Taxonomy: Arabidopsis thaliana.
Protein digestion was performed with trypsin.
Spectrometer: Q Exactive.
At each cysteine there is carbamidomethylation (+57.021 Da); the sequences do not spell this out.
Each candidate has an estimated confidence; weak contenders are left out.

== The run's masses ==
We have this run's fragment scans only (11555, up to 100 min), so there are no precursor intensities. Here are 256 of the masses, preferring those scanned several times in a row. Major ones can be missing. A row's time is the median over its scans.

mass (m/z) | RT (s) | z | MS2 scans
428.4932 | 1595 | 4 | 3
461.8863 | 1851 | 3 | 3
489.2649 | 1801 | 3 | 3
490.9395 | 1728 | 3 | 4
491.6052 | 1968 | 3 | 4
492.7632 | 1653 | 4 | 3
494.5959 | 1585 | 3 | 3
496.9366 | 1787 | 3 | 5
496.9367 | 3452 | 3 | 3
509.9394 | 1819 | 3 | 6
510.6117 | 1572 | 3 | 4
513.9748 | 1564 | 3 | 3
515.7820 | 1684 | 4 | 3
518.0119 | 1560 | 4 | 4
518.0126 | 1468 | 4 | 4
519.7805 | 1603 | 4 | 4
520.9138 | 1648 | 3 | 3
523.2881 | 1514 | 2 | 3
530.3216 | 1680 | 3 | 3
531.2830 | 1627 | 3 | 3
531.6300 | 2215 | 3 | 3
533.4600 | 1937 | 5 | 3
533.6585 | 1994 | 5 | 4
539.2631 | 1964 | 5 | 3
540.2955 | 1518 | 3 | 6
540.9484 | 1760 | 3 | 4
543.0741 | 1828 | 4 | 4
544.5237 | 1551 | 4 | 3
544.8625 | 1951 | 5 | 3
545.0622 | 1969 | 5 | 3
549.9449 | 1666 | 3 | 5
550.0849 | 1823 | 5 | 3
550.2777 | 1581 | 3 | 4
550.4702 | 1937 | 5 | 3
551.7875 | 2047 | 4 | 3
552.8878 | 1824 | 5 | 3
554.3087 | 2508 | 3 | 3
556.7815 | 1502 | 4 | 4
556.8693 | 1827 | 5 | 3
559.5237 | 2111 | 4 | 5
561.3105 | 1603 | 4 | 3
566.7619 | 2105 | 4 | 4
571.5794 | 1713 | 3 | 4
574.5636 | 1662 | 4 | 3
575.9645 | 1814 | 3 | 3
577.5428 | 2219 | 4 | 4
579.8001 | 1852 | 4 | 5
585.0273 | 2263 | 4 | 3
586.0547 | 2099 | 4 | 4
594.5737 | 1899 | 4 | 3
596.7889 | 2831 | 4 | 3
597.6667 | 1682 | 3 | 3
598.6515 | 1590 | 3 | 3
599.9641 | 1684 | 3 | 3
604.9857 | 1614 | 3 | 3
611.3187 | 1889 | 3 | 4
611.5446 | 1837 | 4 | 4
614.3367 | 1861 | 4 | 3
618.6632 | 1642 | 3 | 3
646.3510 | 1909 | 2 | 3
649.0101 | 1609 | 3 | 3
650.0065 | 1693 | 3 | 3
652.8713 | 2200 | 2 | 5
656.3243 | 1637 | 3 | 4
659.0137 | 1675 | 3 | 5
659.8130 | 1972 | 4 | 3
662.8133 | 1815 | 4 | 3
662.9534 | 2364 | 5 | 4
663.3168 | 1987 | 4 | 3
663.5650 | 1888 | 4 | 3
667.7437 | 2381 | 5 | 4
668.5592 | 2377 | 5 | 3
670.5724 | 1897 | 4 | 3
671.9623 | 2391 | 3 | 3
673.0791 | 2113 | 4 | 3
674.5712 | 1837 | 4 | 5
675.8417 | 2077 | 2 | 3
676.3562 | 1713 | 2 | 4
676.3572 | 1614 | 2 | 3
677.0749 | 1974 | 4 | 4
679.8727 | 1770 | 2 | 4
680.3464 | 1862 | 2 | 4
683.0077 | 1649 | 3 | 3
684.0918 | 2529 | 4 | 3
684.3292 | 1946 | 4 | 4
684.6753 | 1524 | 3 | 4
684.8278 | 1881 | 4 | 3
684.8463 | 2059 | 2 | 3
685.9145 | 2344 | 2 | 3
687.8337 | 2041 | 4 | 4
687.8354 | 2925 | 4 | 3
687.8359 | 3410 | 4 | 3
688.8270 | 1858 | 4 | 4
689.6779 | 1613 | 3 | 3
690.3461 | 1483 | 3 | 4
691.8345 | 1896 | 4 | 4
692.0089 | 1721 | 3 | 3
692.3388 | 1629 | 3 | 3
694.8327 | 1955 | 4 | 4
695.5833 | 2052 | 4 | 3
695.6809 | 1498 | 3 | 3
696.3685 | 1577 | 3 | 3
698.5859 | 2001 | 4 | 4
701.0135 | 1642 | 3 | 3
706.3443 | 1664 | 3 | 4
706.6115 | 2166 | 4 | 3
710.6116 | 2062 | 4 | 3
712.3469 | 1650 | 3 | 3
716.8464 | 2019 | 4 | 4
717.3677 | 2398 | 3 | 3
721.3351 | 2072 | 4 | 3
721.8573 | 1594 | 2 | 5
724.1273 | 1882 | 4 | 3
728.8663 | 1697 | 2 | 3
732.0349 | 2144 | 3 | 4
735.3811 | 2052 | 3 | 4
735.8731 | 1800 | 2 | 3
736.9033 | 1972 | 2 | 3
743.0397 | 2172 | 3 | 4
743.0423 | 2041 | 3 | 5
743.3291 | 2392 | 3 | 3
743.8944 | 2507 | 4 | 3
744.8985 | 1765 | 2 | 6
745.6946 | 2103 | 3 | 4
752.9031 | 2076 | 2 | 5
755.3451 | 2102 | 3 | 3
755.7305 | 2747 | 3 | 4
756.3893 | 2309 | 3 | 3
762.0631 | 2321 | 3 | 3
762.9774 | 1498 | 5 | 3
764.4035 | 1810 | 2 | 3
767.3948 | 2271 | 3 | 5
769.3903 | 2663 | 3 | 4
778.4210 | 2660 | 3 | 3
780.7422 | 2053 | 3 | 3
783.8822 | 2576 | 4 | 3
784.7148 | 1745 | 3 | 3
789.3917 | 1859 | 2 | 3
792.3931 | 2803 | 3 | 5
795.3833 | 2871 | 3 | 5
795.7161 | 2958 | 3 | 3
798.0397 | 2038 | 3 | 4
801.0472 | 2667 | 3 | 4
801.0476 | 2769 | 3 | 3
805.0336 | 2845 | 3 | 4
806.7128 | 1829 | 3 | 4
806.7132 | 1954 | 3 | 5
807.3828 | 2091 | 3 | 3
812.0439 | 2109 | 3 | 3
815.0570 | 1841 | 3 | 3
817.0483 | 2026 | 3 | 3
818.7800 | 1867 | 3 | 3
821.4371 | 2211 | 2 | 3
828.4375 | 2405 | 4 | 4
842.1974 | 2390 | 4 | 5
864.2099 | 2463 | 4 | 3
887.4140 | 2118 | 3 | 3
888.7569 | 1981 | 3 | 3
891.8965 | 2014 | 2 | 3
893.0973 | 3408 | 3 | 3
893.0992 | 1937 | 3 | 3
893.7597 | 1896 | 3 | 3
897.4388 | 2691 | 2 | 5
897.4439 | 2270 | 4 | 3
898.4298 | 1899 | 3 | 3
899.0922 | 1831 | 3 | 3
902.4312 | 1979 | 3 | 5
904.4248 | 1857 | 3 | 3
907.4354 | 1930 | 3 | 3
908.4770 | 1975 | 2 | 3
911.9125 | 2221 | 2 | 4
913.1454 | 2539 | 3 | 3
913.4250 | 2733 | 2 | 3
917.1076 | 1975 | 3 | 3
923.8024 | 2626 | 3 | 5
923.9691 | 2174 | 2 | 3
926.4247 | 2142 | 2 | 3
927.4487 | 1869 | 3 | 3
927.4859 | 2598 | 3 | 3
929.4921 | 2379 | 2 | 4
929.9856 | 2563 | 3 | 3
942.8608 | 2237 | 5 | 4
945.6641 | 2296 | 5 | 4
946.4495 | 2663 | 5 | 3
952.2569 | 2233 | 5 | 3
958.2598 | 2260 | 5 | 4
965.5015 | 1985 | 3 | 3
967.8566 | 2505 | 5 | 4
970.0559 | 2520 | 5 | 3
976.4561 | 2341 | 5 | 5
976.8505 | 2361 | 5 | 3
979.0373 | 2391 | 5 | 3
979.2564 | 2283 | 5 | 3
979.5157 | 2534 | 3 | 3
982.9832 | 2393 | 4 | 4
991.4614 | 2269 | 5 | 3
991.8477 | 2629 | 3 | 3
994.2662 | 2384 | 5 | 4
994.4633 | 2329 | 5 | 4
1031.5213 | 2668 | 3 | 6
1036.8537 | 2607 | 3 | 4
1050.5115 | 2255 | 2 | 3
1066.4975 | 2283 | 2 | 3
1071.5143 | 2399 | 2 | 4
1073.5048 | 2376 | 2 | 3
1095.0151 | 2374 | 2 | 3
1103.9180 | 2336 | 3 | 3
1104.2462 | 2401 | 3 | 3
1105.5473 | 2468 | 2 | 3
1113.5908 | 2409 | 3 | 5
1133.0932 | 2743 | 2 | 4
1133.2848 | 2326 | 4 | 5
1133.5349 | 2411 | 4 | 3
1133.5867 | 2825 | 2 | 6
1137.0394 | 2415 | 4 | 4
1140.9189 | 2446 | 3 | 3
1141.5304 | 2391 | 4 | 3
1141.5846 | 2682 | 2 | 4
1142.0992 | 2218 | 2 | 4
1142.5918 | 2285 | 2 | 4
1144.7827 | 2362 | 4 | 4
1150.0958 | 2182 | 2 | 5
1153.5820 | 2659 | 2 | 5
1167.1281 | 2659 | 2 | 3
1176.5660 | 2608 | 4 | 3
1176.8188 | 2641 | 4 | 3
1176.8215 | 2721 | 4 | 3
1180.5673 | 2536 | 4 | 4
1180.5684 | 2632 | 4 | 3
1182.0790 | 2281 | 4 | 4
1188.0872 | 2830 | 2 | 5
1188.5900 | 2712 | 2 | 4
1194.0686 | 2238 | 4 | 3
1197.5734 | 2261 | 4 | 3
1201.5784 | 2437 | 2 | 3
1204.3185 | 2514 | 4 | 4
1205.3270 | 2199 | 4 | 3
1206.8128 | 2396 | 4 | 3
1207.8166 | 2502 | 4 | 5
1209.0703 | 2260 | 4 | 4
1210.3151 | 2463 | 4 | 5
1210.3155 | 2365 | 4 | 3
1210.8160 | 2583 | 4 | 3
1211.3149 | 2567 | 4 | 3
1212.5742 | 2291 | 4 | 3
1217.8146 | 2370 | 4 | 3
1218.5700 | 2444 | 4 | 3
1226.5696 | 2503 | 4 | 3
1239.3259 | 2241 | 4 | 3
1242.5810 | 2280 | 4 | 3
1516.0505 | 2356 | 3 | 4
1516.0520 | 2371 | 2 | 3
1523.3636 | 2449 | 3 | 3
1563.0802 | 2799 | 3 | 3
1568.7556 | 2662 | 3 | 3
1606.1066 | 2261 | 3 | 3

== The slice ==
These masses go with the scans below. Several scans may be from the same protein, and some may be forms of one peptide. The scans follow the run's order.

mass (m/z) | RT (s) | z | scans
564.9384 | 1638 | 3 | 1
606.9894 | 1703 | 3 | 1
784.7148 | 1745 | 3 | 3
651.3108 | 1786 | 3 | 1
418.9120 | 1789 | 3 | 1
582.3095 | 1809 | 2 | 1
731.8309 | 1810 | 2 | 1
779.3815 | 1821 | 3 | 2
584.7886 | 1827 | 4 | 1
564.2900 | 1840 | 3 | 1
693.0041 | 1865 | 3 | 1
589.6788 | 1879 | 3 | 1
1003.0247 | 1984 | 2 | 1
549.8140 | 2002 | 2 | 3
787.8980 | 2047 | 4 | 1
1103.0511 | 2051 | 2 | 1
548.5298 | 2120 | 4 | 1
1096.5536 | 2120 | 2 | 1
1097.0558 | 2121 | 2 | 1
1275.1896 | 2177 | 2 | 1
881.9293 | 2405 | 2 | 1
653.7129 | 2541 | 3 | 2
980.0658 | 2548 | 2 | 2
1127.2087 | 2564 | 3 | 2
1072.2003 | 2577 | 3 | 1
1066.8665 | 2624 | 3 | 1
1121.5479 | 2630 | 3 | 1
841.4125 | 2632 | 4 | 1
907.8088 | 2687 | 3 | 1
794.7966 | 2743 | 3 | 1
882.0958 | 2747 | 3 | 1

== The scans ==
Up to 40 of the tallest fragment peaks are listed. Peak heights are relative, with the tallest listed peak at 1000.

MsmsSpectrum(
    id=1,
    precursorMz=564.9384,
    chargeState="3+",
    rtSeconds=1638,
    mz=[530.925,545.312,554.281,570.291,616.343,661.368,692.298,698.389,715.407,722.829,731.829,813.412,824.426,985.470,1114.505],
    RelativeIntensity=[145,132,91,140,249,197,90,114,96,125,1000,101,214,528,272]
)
Ranked matches:
* TKGGSFEGDDKEFFK isolated at M+1 | 0.90
Protein: Peptidyl-prolyl cis-trans isomerase FKBP19, chloroplastic (FKBP19, Q9LYR5)
Ions assigned:
y4 570.29
y5 698.39
y13-H2O++ 722.83
y13++ 731.83
y6 813.41
y8 985.47
y9 1114.51

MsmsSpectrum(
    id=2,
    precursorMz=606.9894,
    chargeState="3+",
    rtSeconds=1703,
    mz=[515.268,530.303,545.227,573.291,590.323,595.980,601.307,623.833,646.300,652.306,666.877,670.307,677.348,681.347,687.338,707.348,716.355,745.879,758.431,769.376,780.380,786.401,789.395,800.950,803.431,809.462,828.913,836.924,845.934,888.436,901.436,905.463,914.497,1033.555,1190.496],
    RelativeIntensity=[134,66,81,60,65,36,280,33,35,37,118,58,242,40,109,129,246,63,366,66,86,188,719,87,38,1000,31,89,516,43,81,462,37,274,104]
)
Ranked matches:
* KLSEDNVKDLSSDLQK | 0.99
Protein: Ribosome-recycling factor, chloroplastic (RRF, Q9M1X0)
Ions assigned:
b9++ 515.27
b5 573.29
y5 590.32
precursor-NH3+++ 601.31
y11++ 623.83
b6-NH3 670.31
y6 677.35
y12++ 681.35
b6 687.34
b13-H2O++ 707.35
b13++ 716.36
y13++ 745.88
b7-NH3 769.38
y14-H2O++ 780.38
b7 786.40
y14++ 789.40
b15++ 836.92
y15++ 845.93
y8-NH3 888.44
y8 905.46
b8 914.50
y9 1033.56

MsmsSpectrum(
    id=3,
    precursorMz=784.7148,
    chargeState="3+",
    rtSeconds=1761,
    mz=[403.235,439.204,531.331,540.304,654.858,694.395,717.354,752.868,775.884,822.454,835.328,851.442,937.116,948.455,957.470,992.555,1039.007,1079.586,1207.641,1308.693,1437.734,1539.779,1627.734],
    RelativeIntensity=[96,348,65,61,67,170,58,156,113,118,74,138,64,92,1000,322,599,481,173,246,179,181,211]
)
Ranked matches:
* M(ox)KYPDYTETQSGLQYKDLR | 0.99
Protein: Peptidyl-prolyl cis-trans isomerase FKBP19, chloroplastic (FKBP19, Q9LYR5)
Ions assigned:
y3 403.24
b3 439.20
y4 531.33
y9++ 540.30
y11++ 654.86
y5 694.40
y6 822.45
y14++ 851.44
y16-H2O++ 948.46
y16++ 957.47
y8 992.56
y17++ 1039.01
y9 1079.59
y10 1207.64
y11 1308.69
y12 1437.73

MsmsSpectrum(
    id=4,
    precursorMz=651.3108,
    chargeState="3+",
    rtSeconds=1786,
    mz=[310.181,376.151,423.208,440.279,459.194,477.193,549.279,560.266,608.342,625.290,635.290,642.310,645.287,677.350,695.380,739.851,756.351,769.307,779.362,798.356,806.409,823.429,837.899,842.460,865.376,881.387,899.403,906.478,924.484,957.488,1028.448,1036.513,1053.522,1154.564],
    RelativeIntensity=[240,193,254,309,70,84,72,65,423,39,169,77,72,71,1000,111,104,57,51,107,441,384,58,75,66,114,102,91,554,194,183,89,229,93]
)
Ranked matches:
* MKYPDYTETQSGLQYK | 0.99
Protein: Peptidyl-prolyl cis-trans isomerase FKBP19, chloroplastic (FKBP19, Q9LYR5)
Ions assigned:
y2 310.18
internal YPD 376.15
b3 423.21
y5 608.34
b5 635.29
y6 695.38
y13-H2O++ 756.35
b6 798.36
y7-NH3 806.41
y7 823.43
y14-H2O++ 837.90
b7-H2O 881.39
b7 899.40
y8-H2O 906.48
y8 924.48
b8 1028.45
y9-NH3 1036.51
y9 1053.52
y10 1154.56

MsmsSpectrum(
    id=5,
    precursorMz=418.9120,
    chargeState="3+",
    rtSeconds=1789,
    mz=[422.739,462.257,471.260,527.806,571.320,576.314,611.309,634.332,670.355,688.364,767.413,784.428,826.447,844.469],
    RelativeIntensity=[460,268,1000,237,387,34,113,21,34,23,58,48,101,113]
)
Ranked matches:
* LSLPPLTSDRR | 0.99
Protein: Ribosome-recycling factor, chloroplastic (RRF, Q9M1X0)
Ions assigned:
y7++ 422.74
y8-H2O++ 462.26
y8++ 471.26
y9++ 527.81
y10++ 571.32
internal PPLTSD 611.31
y5 634.33
internal PLTSDR 670.36
y7-H2O 826.45
y7 844.47

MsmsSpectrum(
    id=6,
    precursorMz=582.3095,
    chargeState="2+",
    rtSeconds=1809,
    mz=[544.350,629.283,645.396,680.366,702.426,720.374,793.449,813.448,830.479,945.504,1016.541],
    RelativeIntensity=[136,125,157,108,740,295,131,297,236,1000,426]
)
Ranked matches:
* FADQGTNLLGK | 0.99
Protein: Glutathione S-transferase F12 (GSTF12, Q9FE46)
Ions assigned:
y5 544.35
y6 645.40
y7 702.43
y8-NH3 813.45
y8 830.48
y9 945.50
y10 1016.54

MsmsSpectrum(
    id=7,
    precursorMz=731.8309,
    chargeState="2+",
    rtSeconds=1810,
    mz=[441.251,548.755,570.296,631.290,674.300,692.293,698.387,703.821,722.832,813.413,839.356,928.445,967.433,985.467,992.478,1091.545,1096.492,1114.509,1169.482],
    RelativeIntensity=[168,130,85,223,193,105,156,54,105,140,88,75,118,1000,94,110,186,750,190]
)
Ranked matches:
* GGSFEGDDKEFFK | 0.99
Protein: Peptidyl-prolyl cis-trans isomerase FKBP19, chloroplastic (FKBP19, Q9LYR5)
Ions assigned:
y3 441.25
y9-H2O++ 548.76
y4 570.30
y10++ 631.29
y5 698.39
precursor-H2O++ 722.83
y6 813.41
y7 928.45
y8 985.47
y9-H2O 1096.49
y9 1114.51
b11 1169.48

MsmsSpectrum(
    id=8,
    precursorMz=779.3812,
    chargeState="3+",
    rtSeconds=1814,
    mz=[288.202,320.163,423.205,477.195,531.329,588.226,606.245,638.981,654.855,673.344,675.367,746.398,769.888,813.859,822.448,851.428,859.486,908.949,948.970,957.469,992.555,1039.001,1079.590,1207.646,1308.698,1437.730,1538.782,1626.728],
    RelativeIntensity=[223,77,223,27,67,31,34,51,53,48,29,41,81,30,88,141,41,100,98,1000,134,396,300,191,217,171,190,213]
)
Against scan 3, the neutral mass is about 16.00 Da lighter. Recurring here: that scan's y9, y10, y11, y11++, y12, y14++, y16++ and y17++. Shifted by that mass: scan 3's b3 to 423.21.
Ranked matches:
* MKYPDYTETQSGLQYKDLR | 0.99
Protein: Peptidyl-prolyl cis-trans isomerase FKBP19, chloroplastic (FKBP19, Q9LYR5)
Ions assigned:
y2 288.20
b3 423.21
y4 531.33
internal PDYTE 606.25
y11++ 654.86
y13++ 769.89
y6 822.45
y14++ 851.43
y15++ 908.95
y16-NH3++ 948.97
y16++ 957.47
y8 992.56
y17++ 1039.00
y9 1079.59
y10 1207.65
y11 1308.70
y12 1437.73
y13 1538.78

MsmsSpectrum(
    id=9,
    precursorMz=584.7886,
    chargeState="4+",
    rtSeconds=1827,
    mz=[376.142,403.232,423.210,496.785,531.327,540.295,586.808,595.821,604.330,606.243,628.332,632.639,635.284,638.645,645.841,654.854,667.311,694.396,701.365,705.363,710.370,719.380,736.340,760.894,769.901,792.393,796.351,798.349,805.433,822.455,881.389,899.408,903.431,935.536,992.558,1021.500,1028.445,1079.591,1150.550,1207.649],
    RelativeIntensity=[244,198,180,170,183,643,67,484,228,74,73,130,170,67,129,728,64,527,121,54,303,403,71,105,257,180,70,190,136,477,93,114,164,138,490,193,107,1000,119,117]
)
Same neutral mass as scan 8, at another charge and at about the same time. Shared peaks include that scan's b3, y4, y6, y8, y9, y10, y11++ and y13++.
Ranked matches:
* MKYPDYTETQSGLQYKDLR | 0.99
Protein: Peptidyl-prolyl cis-trans isomerase FKBP19, chloroplastic (FKBP19, Q9LYR5)
Ions assigned:
y3 403.23
b3 423.21
y8++ 496.79
y4 531.33
y9++ 540.30
y10-NH3++ 595.82
y10++ 604.33
internal PDYTE 606.24
b5 635.28
y16+++ 638.65
y11-H2O++ 645.84
y11++ 654.85
y5 694.40
y12-H2O++ 710.37
y12++ 719.38
y13-H2O++ 760.89
y13++ 769.90
b6 798.35
y6-NH3 805.43
y6 822.46
b7-H2O 881.39
b7 899.41
y7 935.54
y8 992.56
b8 1028.45
y9 1079.59
y10 1207.65

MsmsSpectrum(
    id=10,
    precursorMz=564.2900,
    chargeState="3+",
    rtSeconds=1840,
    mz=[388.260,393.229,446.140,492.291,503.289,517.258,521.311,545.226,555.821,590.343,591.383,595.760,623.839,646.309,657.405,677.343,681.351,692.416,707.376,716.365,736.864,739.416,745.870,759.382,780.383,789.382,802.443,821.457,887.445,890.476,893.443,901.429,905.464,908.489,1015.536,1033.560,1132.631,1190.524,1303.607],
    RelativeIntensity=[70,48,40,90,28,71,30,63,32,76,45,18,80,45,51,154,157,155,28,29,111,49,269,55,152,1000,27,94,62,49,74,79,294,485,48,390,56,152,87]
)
Relative to scan 2, the neutral mass is about 128.10 Da lighter. The peaks in common include scan 2's y6, y8, y9, y11++, y12++, y13++ and y14++.
Ranked matches:
* LSEDNVKDLSSDLQK | 0.99
Protein: Ribosome-recycling factor, chloroplastic (RRF, Q9M1X0)
Ions assigned:
y3 388.26
y4 503.29
y11++ 623.84
y6 677.34
y12++ 681.35
y13-H2O++ 736.86
y13++ 745.87
y14-H2O++ 780.38
y14++ 789.38
y8-H2O 887.45
b8 901.43
y8 905.46
y9-H2O 1015.54
y9 1033.56
y10 1132.63
b12 1303.61

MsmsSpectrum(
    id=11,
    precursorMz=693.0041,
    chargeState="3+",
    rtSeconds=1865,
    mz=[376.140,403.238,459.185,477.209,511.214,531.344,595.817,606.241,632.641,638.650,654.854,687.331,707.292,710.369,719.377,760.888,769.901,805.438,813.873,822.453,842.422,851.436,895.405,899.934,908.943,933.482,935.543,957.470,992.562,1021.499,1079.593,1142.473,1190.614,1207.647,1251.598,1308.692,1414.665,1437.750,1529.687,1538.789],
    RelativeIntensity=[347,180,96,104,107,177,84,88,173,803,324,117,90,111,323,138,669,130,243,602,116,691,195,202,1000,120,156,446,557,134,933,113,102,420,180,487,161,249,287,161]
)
Compared with scan 8, this peptide measures about 259.13 Da lighter. Shared peaks include that scan's y11, y11++, y12, y13, y13++, y14++, y15++ and y16++.
Ranked matches:
* YPDYTETQSGLQYKDLR | 0.99
Protein: Peptidyl-prolyl cis-trans isomerase FKBP19, chloroplastic (FKBP19, Q9LYR5)
Ions assigned:
y3 403.24
y10-NH3++ 595.82
internal PDYTE 606.24
y16+++ 638.65
y11++ 654.85
precursor-NH3+++ 687.33
internal PDYTET 707.29
y12-H2O++ 710.37
y12++ 719.38
y13-H2O++ 760.89
y13++ 769.90
y6-NH3 805.44
y6 822.45
y14-H2O++ 842.42
y14++ 851.44
b15++ 895.41
y15-H2O++ 899.93
y15++ 908.94
y7 935.54
y16++ 957.47
y8 992.56
y9 1079.59
b10 1142.47
y10-NH3 1190.61
y10 1207.65
y11 1308.69
y12 1437.75
y13 1538.79

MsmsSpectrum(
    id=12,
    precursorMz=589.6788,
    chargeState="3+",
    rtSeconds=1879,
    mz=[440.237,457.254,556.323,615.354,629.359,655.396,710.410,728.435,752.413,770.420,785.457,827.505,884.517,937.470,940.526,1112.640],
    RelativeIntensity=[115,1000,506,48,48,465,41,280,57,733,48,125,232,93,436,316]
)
Ranked matches:
* VKQTTGIVGLDVVPNAR | 0.99
Protein: Probable NADH dehydrogenase [ubiquinone] 1 alpha subcomplex subunit 5, mitochondrial (At5g52840, Q9FLX7)
Ions assigned:
y4 457.25
y5 556.32
b6 615.35
y6 655.40
b7 728.44
y7-H2O 752.41
y7 770.42
b8 827.51
b9 884.52
y9 940.53
b11 1112.64

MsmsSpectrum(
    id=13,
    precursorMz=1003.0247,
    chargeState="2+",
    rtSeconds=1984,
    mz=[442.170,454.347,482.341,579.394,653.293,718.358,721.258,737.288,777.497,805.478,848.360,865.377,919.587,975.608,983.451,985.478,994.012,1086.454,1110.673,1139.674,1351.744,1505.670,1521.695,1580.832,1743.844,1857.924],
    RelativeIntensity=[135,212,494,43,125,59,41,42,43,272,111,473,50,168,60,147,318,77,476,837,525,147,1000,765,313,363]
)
Ranked matches:
* RIIVPPELGYPDNDYNK isolated at M+2 | 0.85
Protein: Peptidyl-prolyl cis-trans isomerase FKBP19, chloroplastic (FKBP19, Q9LYR5)
Ions assigned:
b4 482.34
b5 579.39
y5 653.29
b7 805.48
y7-NH3 848.36
y7 865.38
b9 975.61
y13 1521.70

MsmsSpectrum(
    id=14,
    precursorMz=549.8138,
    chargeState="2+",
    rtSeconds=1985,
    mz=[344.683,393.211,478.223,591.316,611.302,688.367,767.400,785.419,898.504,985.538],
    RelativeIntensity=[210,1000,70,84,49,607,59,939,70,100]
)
Compared with scan 5, the neutral mass is about 156.10 Da lighter. Shifted by that mass, divided by the ion's charge: scan 5's y5 to 478.22 (y4 here), y7 to 688.37 (y6 here), y7++ to 344.68 (y6++ here), y8++ to 393.21 (y7++ here).
Ranked matches:
* LSLPPLTSDR | 0.99
Protein: Ribosome-recycling factor, chloroplastic (RRF, Q9M1X0)
Ions assigned:
y6++ 344.68
y7++ 393.21
y4 478.22
y5 591.32
y6 688.37
y7-H2O 767.40
y7 785.42
y8 898.50
y9 985.54

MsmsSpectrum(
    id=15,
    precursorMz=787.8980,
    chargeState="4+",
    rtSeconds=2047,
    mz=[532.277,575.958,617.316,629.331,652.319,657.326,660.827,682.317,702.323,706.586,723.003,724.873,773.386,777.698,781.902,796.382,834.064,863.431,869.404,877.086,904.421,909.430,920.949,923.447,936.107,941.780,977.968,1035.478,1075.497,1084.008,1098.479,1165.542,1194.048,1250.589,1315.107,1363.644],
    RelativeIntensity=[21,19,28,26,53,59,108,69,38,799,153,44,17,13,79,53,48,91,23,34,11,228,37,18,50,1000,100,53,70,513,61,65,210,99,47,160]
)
Ranked matches:
* IIVPPELGYPDNDYNKSGPRPMTFSGQR | 0.99
Protein: Peptidyl-prolyl cis-trans isomerase FKBP19, chloroplastic (FKBP19, Q9LYR5)
Ions assigned:
y15+++ 575.96
y11++ 617.32
y17+++ 652.32
internal PPELGY 657.33
y12++ 660.83
y25++++ 706.59
y19+++ 723.00
y13++ 724.87
y14-NH3++ 773.39
y14++ 781.90
y22+++ 834.06
y15++ 863.43
y23+++ 877.09
y24+++ 909.43
y16++ 920.95
y8 923.45
y25+++ 941.78
y17++ 977.97
y18++ 1035.48
y19-NH3++ 1075.50
y19++ 1084.01
y20++ 1165.54
y21++ 1194.05
y22++ 1250.59
y23++ 1315.11
y24++ 1363.64

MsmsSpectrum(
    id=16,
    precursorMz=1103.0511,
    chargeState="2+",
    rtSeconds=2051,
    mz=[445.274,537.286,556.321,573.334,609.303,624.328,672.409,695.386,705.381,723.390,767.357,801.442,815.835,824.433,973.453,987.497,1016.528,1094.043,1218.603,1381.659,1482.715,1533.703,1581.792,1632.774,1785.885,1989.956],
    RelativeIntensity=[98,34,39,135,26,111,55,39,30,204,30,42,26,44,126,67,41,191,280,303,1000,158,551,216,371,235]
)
Ranked matches:
* SKGFGFVTYDSSQEVQNAIK | 0.99
Protein: RNA-binding protein CP29B, chloroplastic (CP29B, Q9ZUU4)
Ions assigned:
y4 445.27
y5 573.33
y6 672.41
a7 695.39
b7-H2O 705.38
b7 723.39
b14++ 767.36
y7 801.44
b8 824.43
b18++ 973.45
b9 987.50
y9 1016.53
precursor-H2O++ 1094.04
y11 1218.60
y12 1381.66
y13 1482.72
b14 1533.70
y14 1581.79
b15 1632.77
y16 1785.89
y18 1989.96

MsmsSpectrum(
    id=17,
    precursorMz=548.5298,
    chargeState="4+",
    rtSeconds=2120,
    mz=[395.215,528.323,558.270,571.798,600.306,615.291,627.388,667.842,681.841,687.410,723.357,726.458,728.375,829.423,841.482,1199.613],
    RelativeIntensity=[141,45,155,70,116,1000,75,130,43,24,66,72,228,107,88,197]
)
Ranked matches:
* KGDKVVVDWDGYTIGYYGR | 0.99
Protein: Peptidyl-prolyl cis-trans isomerase FKBP19, chloroplastic (FKBP19, Q9LYR5)
Ions assigned:
b5 528.32
y4 558.27
b10++ 571.80
b11++ 600.31
y5 615.29
b6 627.39
b12++ 681.84
b13-H2O++ 723.36
b7 726.46
y6 728.38
y7 829.42
b8 841.48
b11 1199.61

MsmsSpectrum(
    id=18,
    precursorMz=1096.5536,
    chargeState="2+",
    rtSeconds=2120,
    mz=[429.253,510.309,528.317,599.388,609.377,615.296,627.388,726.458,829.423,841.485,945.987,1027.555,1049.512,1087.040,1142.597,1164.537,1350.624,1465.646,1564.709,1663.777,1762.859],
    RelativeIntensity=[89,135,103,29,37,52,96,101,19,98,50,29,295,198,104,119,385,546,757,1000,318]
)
Ranked matches:
* KGDKVVVDWDGYTIGYYGR isolated at M+1 | 0.99
Protein: Peptidyl-prolyl cis-trans isomerase FKBP19, chloroplastic (FKBP19, Q9LYR5)
Ions assigned:
b4 429.25
b5-H2O 510.31
b5 528.32
a6 599.39
b6-H2O 609.38
y5 615.30
b6 627.39
b7 726.46
y7 829.42
b8 841.49
y16++ 945.99
b9 1027.56
y9 1049.51
precursor-H2O++ 1087.04
b10 1142.60
y10 1164.54
y11 1350.62
y12 1465.65
y13 1564.71
y14 1663.78
y15 1762.86

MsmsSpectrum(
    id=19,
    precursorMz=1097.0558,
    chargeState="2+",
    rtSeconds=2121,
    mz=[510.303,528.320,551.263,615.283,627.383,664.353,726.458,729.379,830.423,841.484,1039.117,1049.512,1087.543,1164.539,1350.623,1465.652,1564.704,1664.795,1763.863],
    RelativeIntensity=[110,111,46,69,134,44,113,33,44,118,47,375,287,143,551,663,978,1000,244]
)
Ranked matches:
* KGDKVVVDWDGYTIGYYGR isolated at M+2 | 0.90
Protein: Peptidyl-prolyl cis-trans isomerase FKBP19, chloroplastic (FKBP19, Q9LYR5)
Ions assigned:
b5-H2O 510.30
b5 528.32
y5 615.28
b6 627.38
b7 726.46
b8 841.48
y9 1049.51
precursor-NH3++ 1087.54
y10 1164.54
y11 1350.62
y12 1465.65
y13 1564.70

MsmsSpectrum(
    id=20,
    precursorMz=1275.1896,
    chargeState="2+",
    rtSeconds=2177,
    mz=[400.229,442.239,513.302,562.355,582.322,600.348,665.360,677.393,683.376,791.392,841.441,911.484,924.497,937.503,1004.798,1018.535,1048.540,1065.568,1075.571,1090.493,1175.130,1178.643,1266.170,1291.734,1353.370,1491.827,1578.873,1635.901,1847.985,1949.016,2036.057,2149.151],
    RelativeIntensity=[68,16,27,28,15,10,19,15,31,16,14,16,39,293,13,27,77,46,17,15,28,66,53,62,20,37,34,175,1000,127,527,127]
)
Ranked matches:
* SIAQISTPDGSSLLLQPYDKSSLK isolated at M+1 | 0.99
Protein: Ribosome-recycling factor, chloroplastic (RRF, Q9M1X0)
Ions assigned:
b5 513.30
y5 562.36
b6-H2O 582.32
y6 677.39
b7-H2O 683.38
y17++ 924.50
y8 937.50
y19++ 1018.54
y9-NH3 1048.54
y9 1065.57
y10 1178.64
precursor-NH3++ 1266.17
y11 1291.73
y13 1491.83
y14 1578.87
y15 1635.90
y17 1847.99
y18 1949.02
y19 2036.06
y20 2149.15

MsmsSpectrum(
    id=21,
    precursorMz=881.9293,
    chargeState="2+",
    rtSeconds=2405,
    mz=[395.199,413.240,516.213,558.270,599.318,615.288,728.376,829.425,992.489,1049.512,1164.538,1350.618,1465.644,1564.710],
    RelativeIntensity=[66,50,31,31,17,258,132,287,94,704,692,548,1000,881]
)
Compared with scan 17, the neutral mass is about 428.25 Da lighter. Shared peaks include that scan's y4, y5, y6 and y7. Moved by the same mass: that scan's b8 to 413.24 (b4 here).
Ranked matches:
* VVVDWDGYTIGYYGR | 0.99
Protein: Peptidyl-prolyl cis-trans isomerase FKBP19, chloroplastic (FKBP19, Q9LYR5)
Ions assigned:
b4 413.24
internal VDWD 516.21
y4 558.27
b5 599.32
y5 615.29
y6 728.38
y7 829.43
y8 992.49
y9 1049.51
y10 1164.54
y11 1350.62
y12 1465.64
y13 1564.71

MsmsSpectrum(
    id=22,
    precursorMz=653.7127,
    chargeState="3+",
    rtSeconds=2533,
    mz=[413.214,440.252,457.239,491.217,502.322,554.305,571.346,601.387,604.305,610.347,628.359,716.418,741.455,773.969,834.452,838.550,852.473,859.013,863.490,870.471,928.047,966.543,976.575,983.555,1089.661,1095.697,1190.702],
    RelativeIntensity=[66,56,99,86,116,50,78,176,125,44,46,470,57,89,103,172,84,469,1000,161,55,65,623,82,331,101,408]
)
Ranked matches:
* NQGLIDKTLLFDVELLK | 0.99
Protein: Peptidyl-prolyl cis-trans isomerase FKBP19, chloroplastic (FKBP19, Q9LYR5)
Ions assigned:
b4 413.21
internal FDVE 491.22
y4 502.32
y5 601.39
y6 716.42
y13++ 773.97
b8-H2O 852.47
y15++ 859.01
y7 863.49
b8 870.47
b9-NH3 966.54
y8 976.58
b9 983.56
y9 1089.66
y10 1190.70

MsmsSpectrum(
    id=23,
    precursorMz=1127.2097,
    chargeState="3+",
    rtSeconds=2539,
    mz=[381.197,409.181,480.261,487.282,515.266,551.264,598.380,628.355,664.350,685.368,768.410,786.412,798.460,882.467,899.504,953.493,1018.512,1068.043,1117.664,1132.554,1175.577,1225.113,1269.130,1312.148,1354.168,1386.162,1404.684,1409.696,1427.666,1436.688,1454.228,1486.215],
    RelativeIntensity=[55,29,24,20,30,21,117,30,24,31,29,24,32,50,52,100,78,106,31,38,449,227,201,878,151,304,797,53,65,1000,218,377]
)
Ranked matches:
* GFGFVTM(ox)SSVSEVEAAAQQFN(deam)GYELDGRPLR | 0.75
Protein: RNA-binding protein CP29B, chloroplastic (CP29B, Q9ZUU4), if the peptide is right
Ions assigned:
a4 381.20
b4 409.18
y5 598.38
y18++ 1018.51
y19++ 1068.04
y20++ 1132.55
y23++ 1269.13
y25-CH4SO++ 1354.17
y25++ 1386.16
y26-CH4SO++ 1404.68
y26-H2O++ 1427.67
y26++ 1436.69
y27-CH4SO++ 1454.23
y27++ 1486.22

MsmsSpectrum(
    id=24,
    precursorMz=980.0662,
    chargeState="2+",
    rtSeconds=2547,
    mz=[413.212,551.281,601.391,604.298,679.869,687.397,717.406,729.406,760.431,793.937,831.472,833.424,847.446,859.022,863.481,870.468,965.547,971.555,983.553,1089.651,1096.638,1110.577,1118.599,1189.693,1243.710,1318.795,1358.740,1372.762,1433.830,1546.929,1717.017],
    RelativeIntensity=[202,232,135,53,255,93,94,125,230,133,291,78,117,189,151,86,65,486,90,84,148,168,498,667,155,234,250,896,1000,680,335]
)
Same neutral mass as scan 22, at another charge and at about the same time. The peaks in common include scan 22's b4, b8, b9, y5, y7, y9 and y15++.
Ranked matches:
* NQGLIDKTLLFDVELLK | 0.99
Protein: Peptidyl-prolyl cis-trans isomerase FKBP19, chloroplastic (FKBP19, Q9LYR5)
Ions assigned:
b4 413.21
y5 601.39
b12++ 679.87
y12++ 717.41
b13++ 729.41
b14++ 793.94
y15++ 859.02
y7 863.48
b8 870.47
b9-H2O 965.55
precursor-NH3++ 971.56
b9 983.55
y9 1089.65
b10 1096.64
b11 1243.71
y11 1318.80
b12 1358.74
y12 1433.83
y13 1546.93
y15 1717.02

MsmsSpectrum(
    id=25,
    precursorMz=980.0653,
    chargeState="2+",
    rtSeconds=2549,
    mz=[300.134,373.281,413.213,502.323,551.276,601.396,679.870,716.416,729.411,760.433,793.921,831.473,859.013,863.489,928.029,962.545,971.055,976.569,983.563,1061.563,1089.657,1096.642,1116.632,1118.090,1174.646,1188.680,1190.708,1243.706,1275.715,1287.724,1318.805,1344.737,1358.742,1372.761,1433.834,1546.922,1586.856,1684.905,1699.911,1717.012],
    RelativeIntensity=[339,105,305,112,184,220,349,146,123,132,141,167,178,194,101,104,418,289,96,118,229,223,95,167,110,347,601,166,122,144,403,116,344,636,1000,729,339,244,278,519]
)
Same neutral mass as scan 22, at another charge and at about the same time. Recurring here: that scan's y4, y5, y6, y7, y8, y9, y10 and y15++.
Ranked matches:
* NQGLIDKTLLFDVELLK | 0.99
Protein: Peptidyl-prolyl cis-trans isomerase FKBP19, chloroplastic (FKBP19, Q9LYR5)
Ions assigned:
b3 300.13
y3 373.28
b4 413.21
y4 502.32
y5 601.40
b12++ 679.87
y6 716.42
b13++ 729.41
b14++ 793.92
y15++ 859.01
y7 863.49
precursor-H2O++ 971.06
y8 976.57
b9 983.56
y9 1089.66
b10 1096.64
y10 1190.71
b11 1243.71
y11 1318.81
b12 1358.74
y12 1433.83
y13 1546.92
b14 1586.86
b15 1699.91
y15 1717.01
Another precursor seems to contribute: EAPVGFTPPQLDPNTPSPIFAGSTGGLLR [z=3] - y8 760.43, y9 831.47, y12 1188.68, y13 1275.72, y14 1372.76, y17 1684.91

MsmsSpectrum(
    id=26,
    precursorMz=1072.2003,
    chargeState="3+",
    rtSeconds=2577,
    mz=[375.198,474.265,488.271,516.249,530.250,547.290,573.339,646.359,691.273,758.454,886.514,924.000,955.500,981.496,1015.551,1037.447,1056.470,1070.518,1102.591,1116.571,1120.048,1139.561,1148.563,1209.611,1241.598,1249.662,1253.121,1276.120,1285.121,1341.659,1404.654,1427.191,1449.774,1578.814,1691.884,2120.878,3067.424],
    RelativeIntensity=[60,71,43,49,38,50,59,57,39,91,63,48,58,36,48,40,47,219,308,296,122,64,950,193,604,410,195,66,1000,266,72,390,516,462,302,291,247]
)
Ranked matches:
* VYVGNLSWGVDDM(ox)ALESLFSEQGKVVEAR | 0.99
Protein: RNA-binding protein CP29B, chloroplastic (CP29B, Q9ZUU4)
Ions assigned:
y3 375.20
y4 474.27
b5-NH3 516.25
y5 573.34
b6 646.36
y7 758.45
y8 886.51
y17++ 955.50
y9 1015.55
y19++ 1070.52
y10 1102.59
y21-CH4SO++ 1116.57
y20++ 1120.05
y21-H2O++ 1139.56
y21++ 1148.56
y22-CH4SO++ 1209.61
y22++ 1241.60
y11 1249.66
y23-CH4SO++ 1253.12
y23-H2O++ 1276.12
y23++ 1285.12
y24++ 1341.66
y26++ 1427.19
y13 1449.77
y14 1578.81
y15 1691.88

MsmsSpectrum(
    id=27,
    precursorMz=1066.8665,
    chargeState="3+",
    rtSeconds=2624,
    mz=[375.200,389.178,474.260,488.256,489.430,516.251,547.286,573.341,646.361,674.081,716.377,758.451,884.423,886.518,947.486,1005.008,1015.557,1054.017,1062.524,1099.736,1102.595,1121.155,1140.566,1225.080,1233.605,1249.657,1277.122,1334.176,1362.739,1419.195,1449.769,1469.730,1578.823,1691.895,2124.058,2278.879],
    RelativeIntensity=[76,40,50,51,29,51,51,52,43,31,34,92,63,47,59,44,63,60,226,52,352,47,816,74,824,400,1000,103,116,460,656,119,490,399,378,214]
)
Relative to scan 26, this peptide measures about 16.00 Da lighter. The peaks in common include scan 26's y7, y8, y9, y10, y11, y13, y14 and y15. Moved by the same mass, divided by the ion's charge: that scan's y17++ to 947.49, y19++ to 1062.52, y21++ to 1140.57, y22++ to 1233.61, y23++ to 1277.12.
Ranked matches:
* VYVGNLSWGVDDMALESLFSEQGKVVEAR | 0.99
Protein: RNA-binding protein CP29B, chloroplastic (CP29B, Q9ZUU4)
Ions assigned:
y3 375.20
y4 474.26
b5-NH3 516.25
y5 573.34
b6 646.36
y13-H2O++ 716.38
y7 758.45
y8 886.52
y17++ 947.49
y18++ 1005.01
y9 1015.56
y19-NH3++ 1054.02
y19++ 1062.52
y10 1102.60
y21++ 1140.57
y22-NH3++ 1225.08
y22++ 1233.61
y11 1249.66
y23++ 1277.12
y12 1362.74
y26++ 1419.20
y13 1449.77
y14 1578.82
y15 1691.90
y19 2124.06

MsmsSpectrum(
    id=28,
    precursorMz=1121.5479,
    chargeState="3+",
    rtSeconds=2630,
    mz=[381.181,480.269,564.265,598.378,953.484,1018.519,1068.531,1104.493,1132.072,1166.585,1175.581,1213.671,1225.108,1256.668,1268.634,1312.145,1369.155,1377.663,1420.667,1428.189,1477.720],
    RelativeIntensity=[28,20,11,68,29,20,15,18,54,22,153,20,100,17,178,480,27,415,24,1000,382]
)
Ranked matches:
* GFGFVTMSSVSEVEAAAQQFNGYELDGRPLR | 0.90
Protein: RNA-binding protein CP29B, chloroplastic (CP29B, Q9ZUU4)
Ions assigned:
y5 598.38
y17++ 953.48
y20++ 1132.07
y21-H2O++ 1166.59
y21++ 1175.58
y22++ 1225.11
y23++ 1268.63
y24++ 1312.15
y25-NH3++ 1369.16
y25++ 1377.66
y26++ 1428.19
y27++ 1477.72

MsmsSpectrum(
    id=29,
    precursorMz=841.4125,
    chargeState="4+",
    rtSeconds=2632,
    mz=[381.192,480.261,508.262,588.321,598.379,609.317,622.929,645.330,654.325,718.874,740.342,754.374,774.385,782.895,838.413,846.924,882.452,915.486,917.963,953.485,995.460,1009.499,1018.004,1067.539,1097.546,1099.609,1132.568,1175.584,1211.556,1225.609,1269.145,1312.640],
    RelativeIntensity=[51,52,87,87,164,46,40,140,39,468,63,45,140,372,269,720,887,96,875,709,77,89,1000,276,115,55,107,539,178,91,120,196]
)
The same neutral mass as scan 28, in a different charge state and at about the same time. The peaks in common include scan 28's y5, y17++ and y21++.
Ranked matches:
* GFGFVTMSSVSEVEAAAQQFNGYELDGRPLR | 0.90
Protein: RNA-binding protein CP29B, chloroplastic (CP29B, Q9ZUU4)
Ions assigned:
a5 480.26
b5 508.26
y10++ 588.32
y5 598.38
y11++ 645.33
y12++ 718.87
b7 740.34
y13-NH3++ 774.39
y13++ 782.90
y14-NH3++ 838.41
y14++ 846.92
y15++ 882.45
y16++ 917.96
y17++ 953.49
b10-H2O 995.46
y18-NH3++ 1009.50
y18++ 1018.00
y19++ 1067.54
y21++ 1175.58
b12-H2O 1211.56

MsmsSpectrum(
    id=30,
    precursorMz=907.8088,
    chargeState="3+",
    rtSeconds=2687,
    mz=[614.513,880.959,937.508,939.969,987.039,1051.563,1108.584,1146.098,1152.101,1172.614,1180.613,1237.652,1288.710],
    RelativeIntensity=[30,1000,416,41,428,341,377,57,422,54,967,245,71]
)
Ranked matches:
* FTLGSNEVIPAFEEAVSGMALGGIRR | 0.90
Protein: Peptidyl-prolyl cis-trans isomerase FKBP19, chloroplastic (FKBP19, Q9LYR5)
Ions assigned:
y17++ 880.96
y18++ 937.51
y19++ 987.04
y20++ 1051.56
y21++ 1108.58
y22++ 1152.10
y23++ 1180.61

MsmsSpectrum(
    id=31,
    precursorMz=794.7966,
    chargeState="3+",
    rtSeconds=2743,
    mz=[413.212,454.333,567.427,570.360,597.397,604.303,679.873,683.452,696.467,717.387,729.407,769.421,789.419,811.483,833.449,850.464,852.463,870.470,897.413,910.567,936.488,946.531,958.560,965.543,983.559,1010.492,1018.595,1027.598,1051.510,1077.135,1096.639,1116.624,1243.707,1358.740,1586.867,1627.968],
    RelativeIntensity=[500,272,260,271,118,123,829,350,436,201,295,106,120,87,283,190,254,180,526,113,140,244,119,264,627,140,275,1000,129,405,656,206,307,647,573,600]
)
Compared with scan 24, this peptide measures about 423.25 Da heavier. The peaks in common include scan 24's b4, b8, b9, b10, b11, b12, b12++ and b13++.
Ranked matches:
* NQGLIDKTLLFDVELLKIVPN | 0.99
Protein: Peptidyl-prolyl cis-trans isomerase FKBP19, chloroplastic (FKBP19, Q9LYR5)
Ions assigned:
b4 413.21
y5 570.36
b12++ 679.87
y6 683.45
b13++ 729.41
b7 769.42
b15++ 850.46
b8-H2O 852.46
b8 870.47
b9-H2O 965.54
b9 983.56
b18-H2O++ 1018.60
b18++ 1027.60
b19++ 1077.14
b10 1096.64
b11 1243.71
b12 1358.74
b14 1586.87

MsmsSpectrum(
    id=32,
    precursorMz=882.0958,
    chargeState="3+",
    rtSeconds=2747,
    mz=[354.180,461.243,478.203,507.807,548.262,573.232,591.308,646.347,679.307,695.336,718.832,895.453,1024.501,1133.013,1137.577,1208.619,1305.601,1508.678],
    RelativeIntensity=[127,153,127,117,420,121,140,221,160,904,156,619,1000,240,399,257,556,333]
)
Against scan 27, the neutral mass is about 554.31 Da lighter. Shared peaks include that scan's b6. Shifted by that mass: scan 27's y9 to 461.24 (y4 here), y11 to 695.34 (y6 here), y13 to 895.45 (y8 here), y14 to 1024.50 (y9 here), y15 to 1137.58 (y10 here).
Ranked matches:
* VYVGNLSWGVDDMALESLFSEQGK | 0.90
Protein: RNA-binding protein CP29B, chloroplastic (CP29B, Q9ZUU4)
Ions assigned:
y4 461.24
y5 548.26
b6 646.35
y6 695.34
y13-H2O++ 718.83
y8 895.45
y9 1024.50
y21-H2O++ 1133.01
y10 1137.58
y11 1208.62
b12 1305.60

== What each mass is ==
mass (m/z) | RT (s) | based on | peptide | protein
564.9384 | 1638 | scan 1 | TKGGSFEGDDKEFFK isolated at M+1 | FKBP19
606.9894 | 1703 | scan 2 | KLSEDNVKDLSSDLQK | RRF
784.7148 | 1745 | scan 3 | M(ox)KYPDYTETQSGLQYKDLR | FKBP19
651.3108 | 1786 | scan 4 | MKYPDYTETQSGLQYK | FKBP19
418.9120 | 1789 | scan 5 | LSLPPLTSDRR | RRF
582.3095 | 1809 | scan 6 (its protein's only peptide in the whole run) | FADQGTNLLGK | GSTF12 (rests on one peptide)
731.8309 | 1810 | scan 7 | GGSFEGDDKEFFK | FKBP19
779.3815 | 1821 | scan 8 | MKYPDYTETQSGLQYKDLR | FKBP19
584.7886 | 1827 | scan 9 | MKYPDYTETQSGLQYKDLR | FKBP19
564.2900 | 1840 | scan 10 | LSEDNVKDLSSDLQK | RRF
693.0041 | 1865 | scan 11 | YPDYTETQSGLQYKDLR | FKBP19
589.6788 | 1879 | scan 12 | VKQTTGIVGLDVVPNAR | At5g52840
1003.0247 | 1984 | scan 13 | RIIVPPELGYPDNDYNK isolated at M+2 | FKBP19
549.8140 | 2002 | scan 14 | LSLPPLTSDR | RRF
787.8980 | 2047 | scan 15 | IIVPPELGYPDNDYNKSGPRPMTFSGQR | FKBP19
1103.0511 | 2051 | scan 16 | SKGFGFVTYDSSQEVQNAIK | CP29B
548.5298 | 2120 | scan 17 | KGDKVVVDWDGYTIGYYGR | FKBP19
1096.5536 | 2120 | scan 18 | KGDKVVVDWDGYTIGYYGR isolated at M+1 | FKBP19
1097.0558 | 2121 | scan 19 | KGDKVVVDWDGYTIGYYGR isolated at M+2 | FKBP19
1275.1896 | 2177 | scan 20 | SIAQISTPDGSSLLLQPYDKSSLK isolated at M+1 | RRF
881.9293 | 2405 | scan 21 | VVVDWDGYTIGYYGR | FKBP19
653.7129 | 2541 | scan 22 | NQGLIDKTLLFDVELLK | FKBP19
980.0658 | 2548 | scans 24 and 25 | NQGLIDKTLLFDVELLK | FKBP19
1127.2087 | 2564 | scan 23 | GFGFVTM(ox)SSVSEVEAAAQQFN(deam)GYELDGRPLR (uncertain) | CP29B, if the peptide is right
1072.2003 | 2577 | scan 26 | VYVGNLSWGVDDM(ox)ALESLFSEQGKVVEAR | CP29B
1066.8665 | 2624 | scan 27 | VYVGNLSWGVDDMALESLFSEQGKVVEAR | CP29B
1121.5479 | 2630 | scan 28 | GFGFVTMSSVSEVEAAAQQFNGYELDGRPLR | CP29B
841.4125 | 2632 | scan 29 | GFGFVTMSSVSEVEAAAQQFNGYELDGRPLR | CP29B
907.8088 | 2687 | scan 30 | FTLGSNEVIPAFEEAVSGMALGGIRR | FKBP19
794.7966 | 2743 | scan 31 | NQGLIDKTLLFDVELLKIVPN | FKBP19
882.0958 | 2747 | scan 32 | VYVGNLSWGVDDMALESLFSEQGK | CP29B

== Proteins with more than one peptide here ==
- Scans 1, 3, 4, 7, 8, 9, 11, 13, 15, 17, 18, 19, 21, 22, 24, 25, 30 and 31: 12 peptides of Peptidyl-prolyl cis-trans isomerase FKBP19, chloroplastic (FKBP19, Q9LYR5). These scans cover residues 107-125, 134-152, 160-228 and 236-256 of its 256 residues.
- Scans 2, 5, 10, 14 and 20: 5 peptides of Ribosome-recycling factor, chloroplastic (RRF, Q9M1X0). These scans cover residues 143-166, 190-200 and 237-252 of its 275 residues.
- Scans 16, 26, 27, 28, 29 and 32: 4 peptides of RNA-binding protein CP29B, chloroplastic (CP29B, Q9ZUU4). These scans cover residues 133-163, 206-234 and 244-263 of its 289 residues. Scan 23 may belong here too.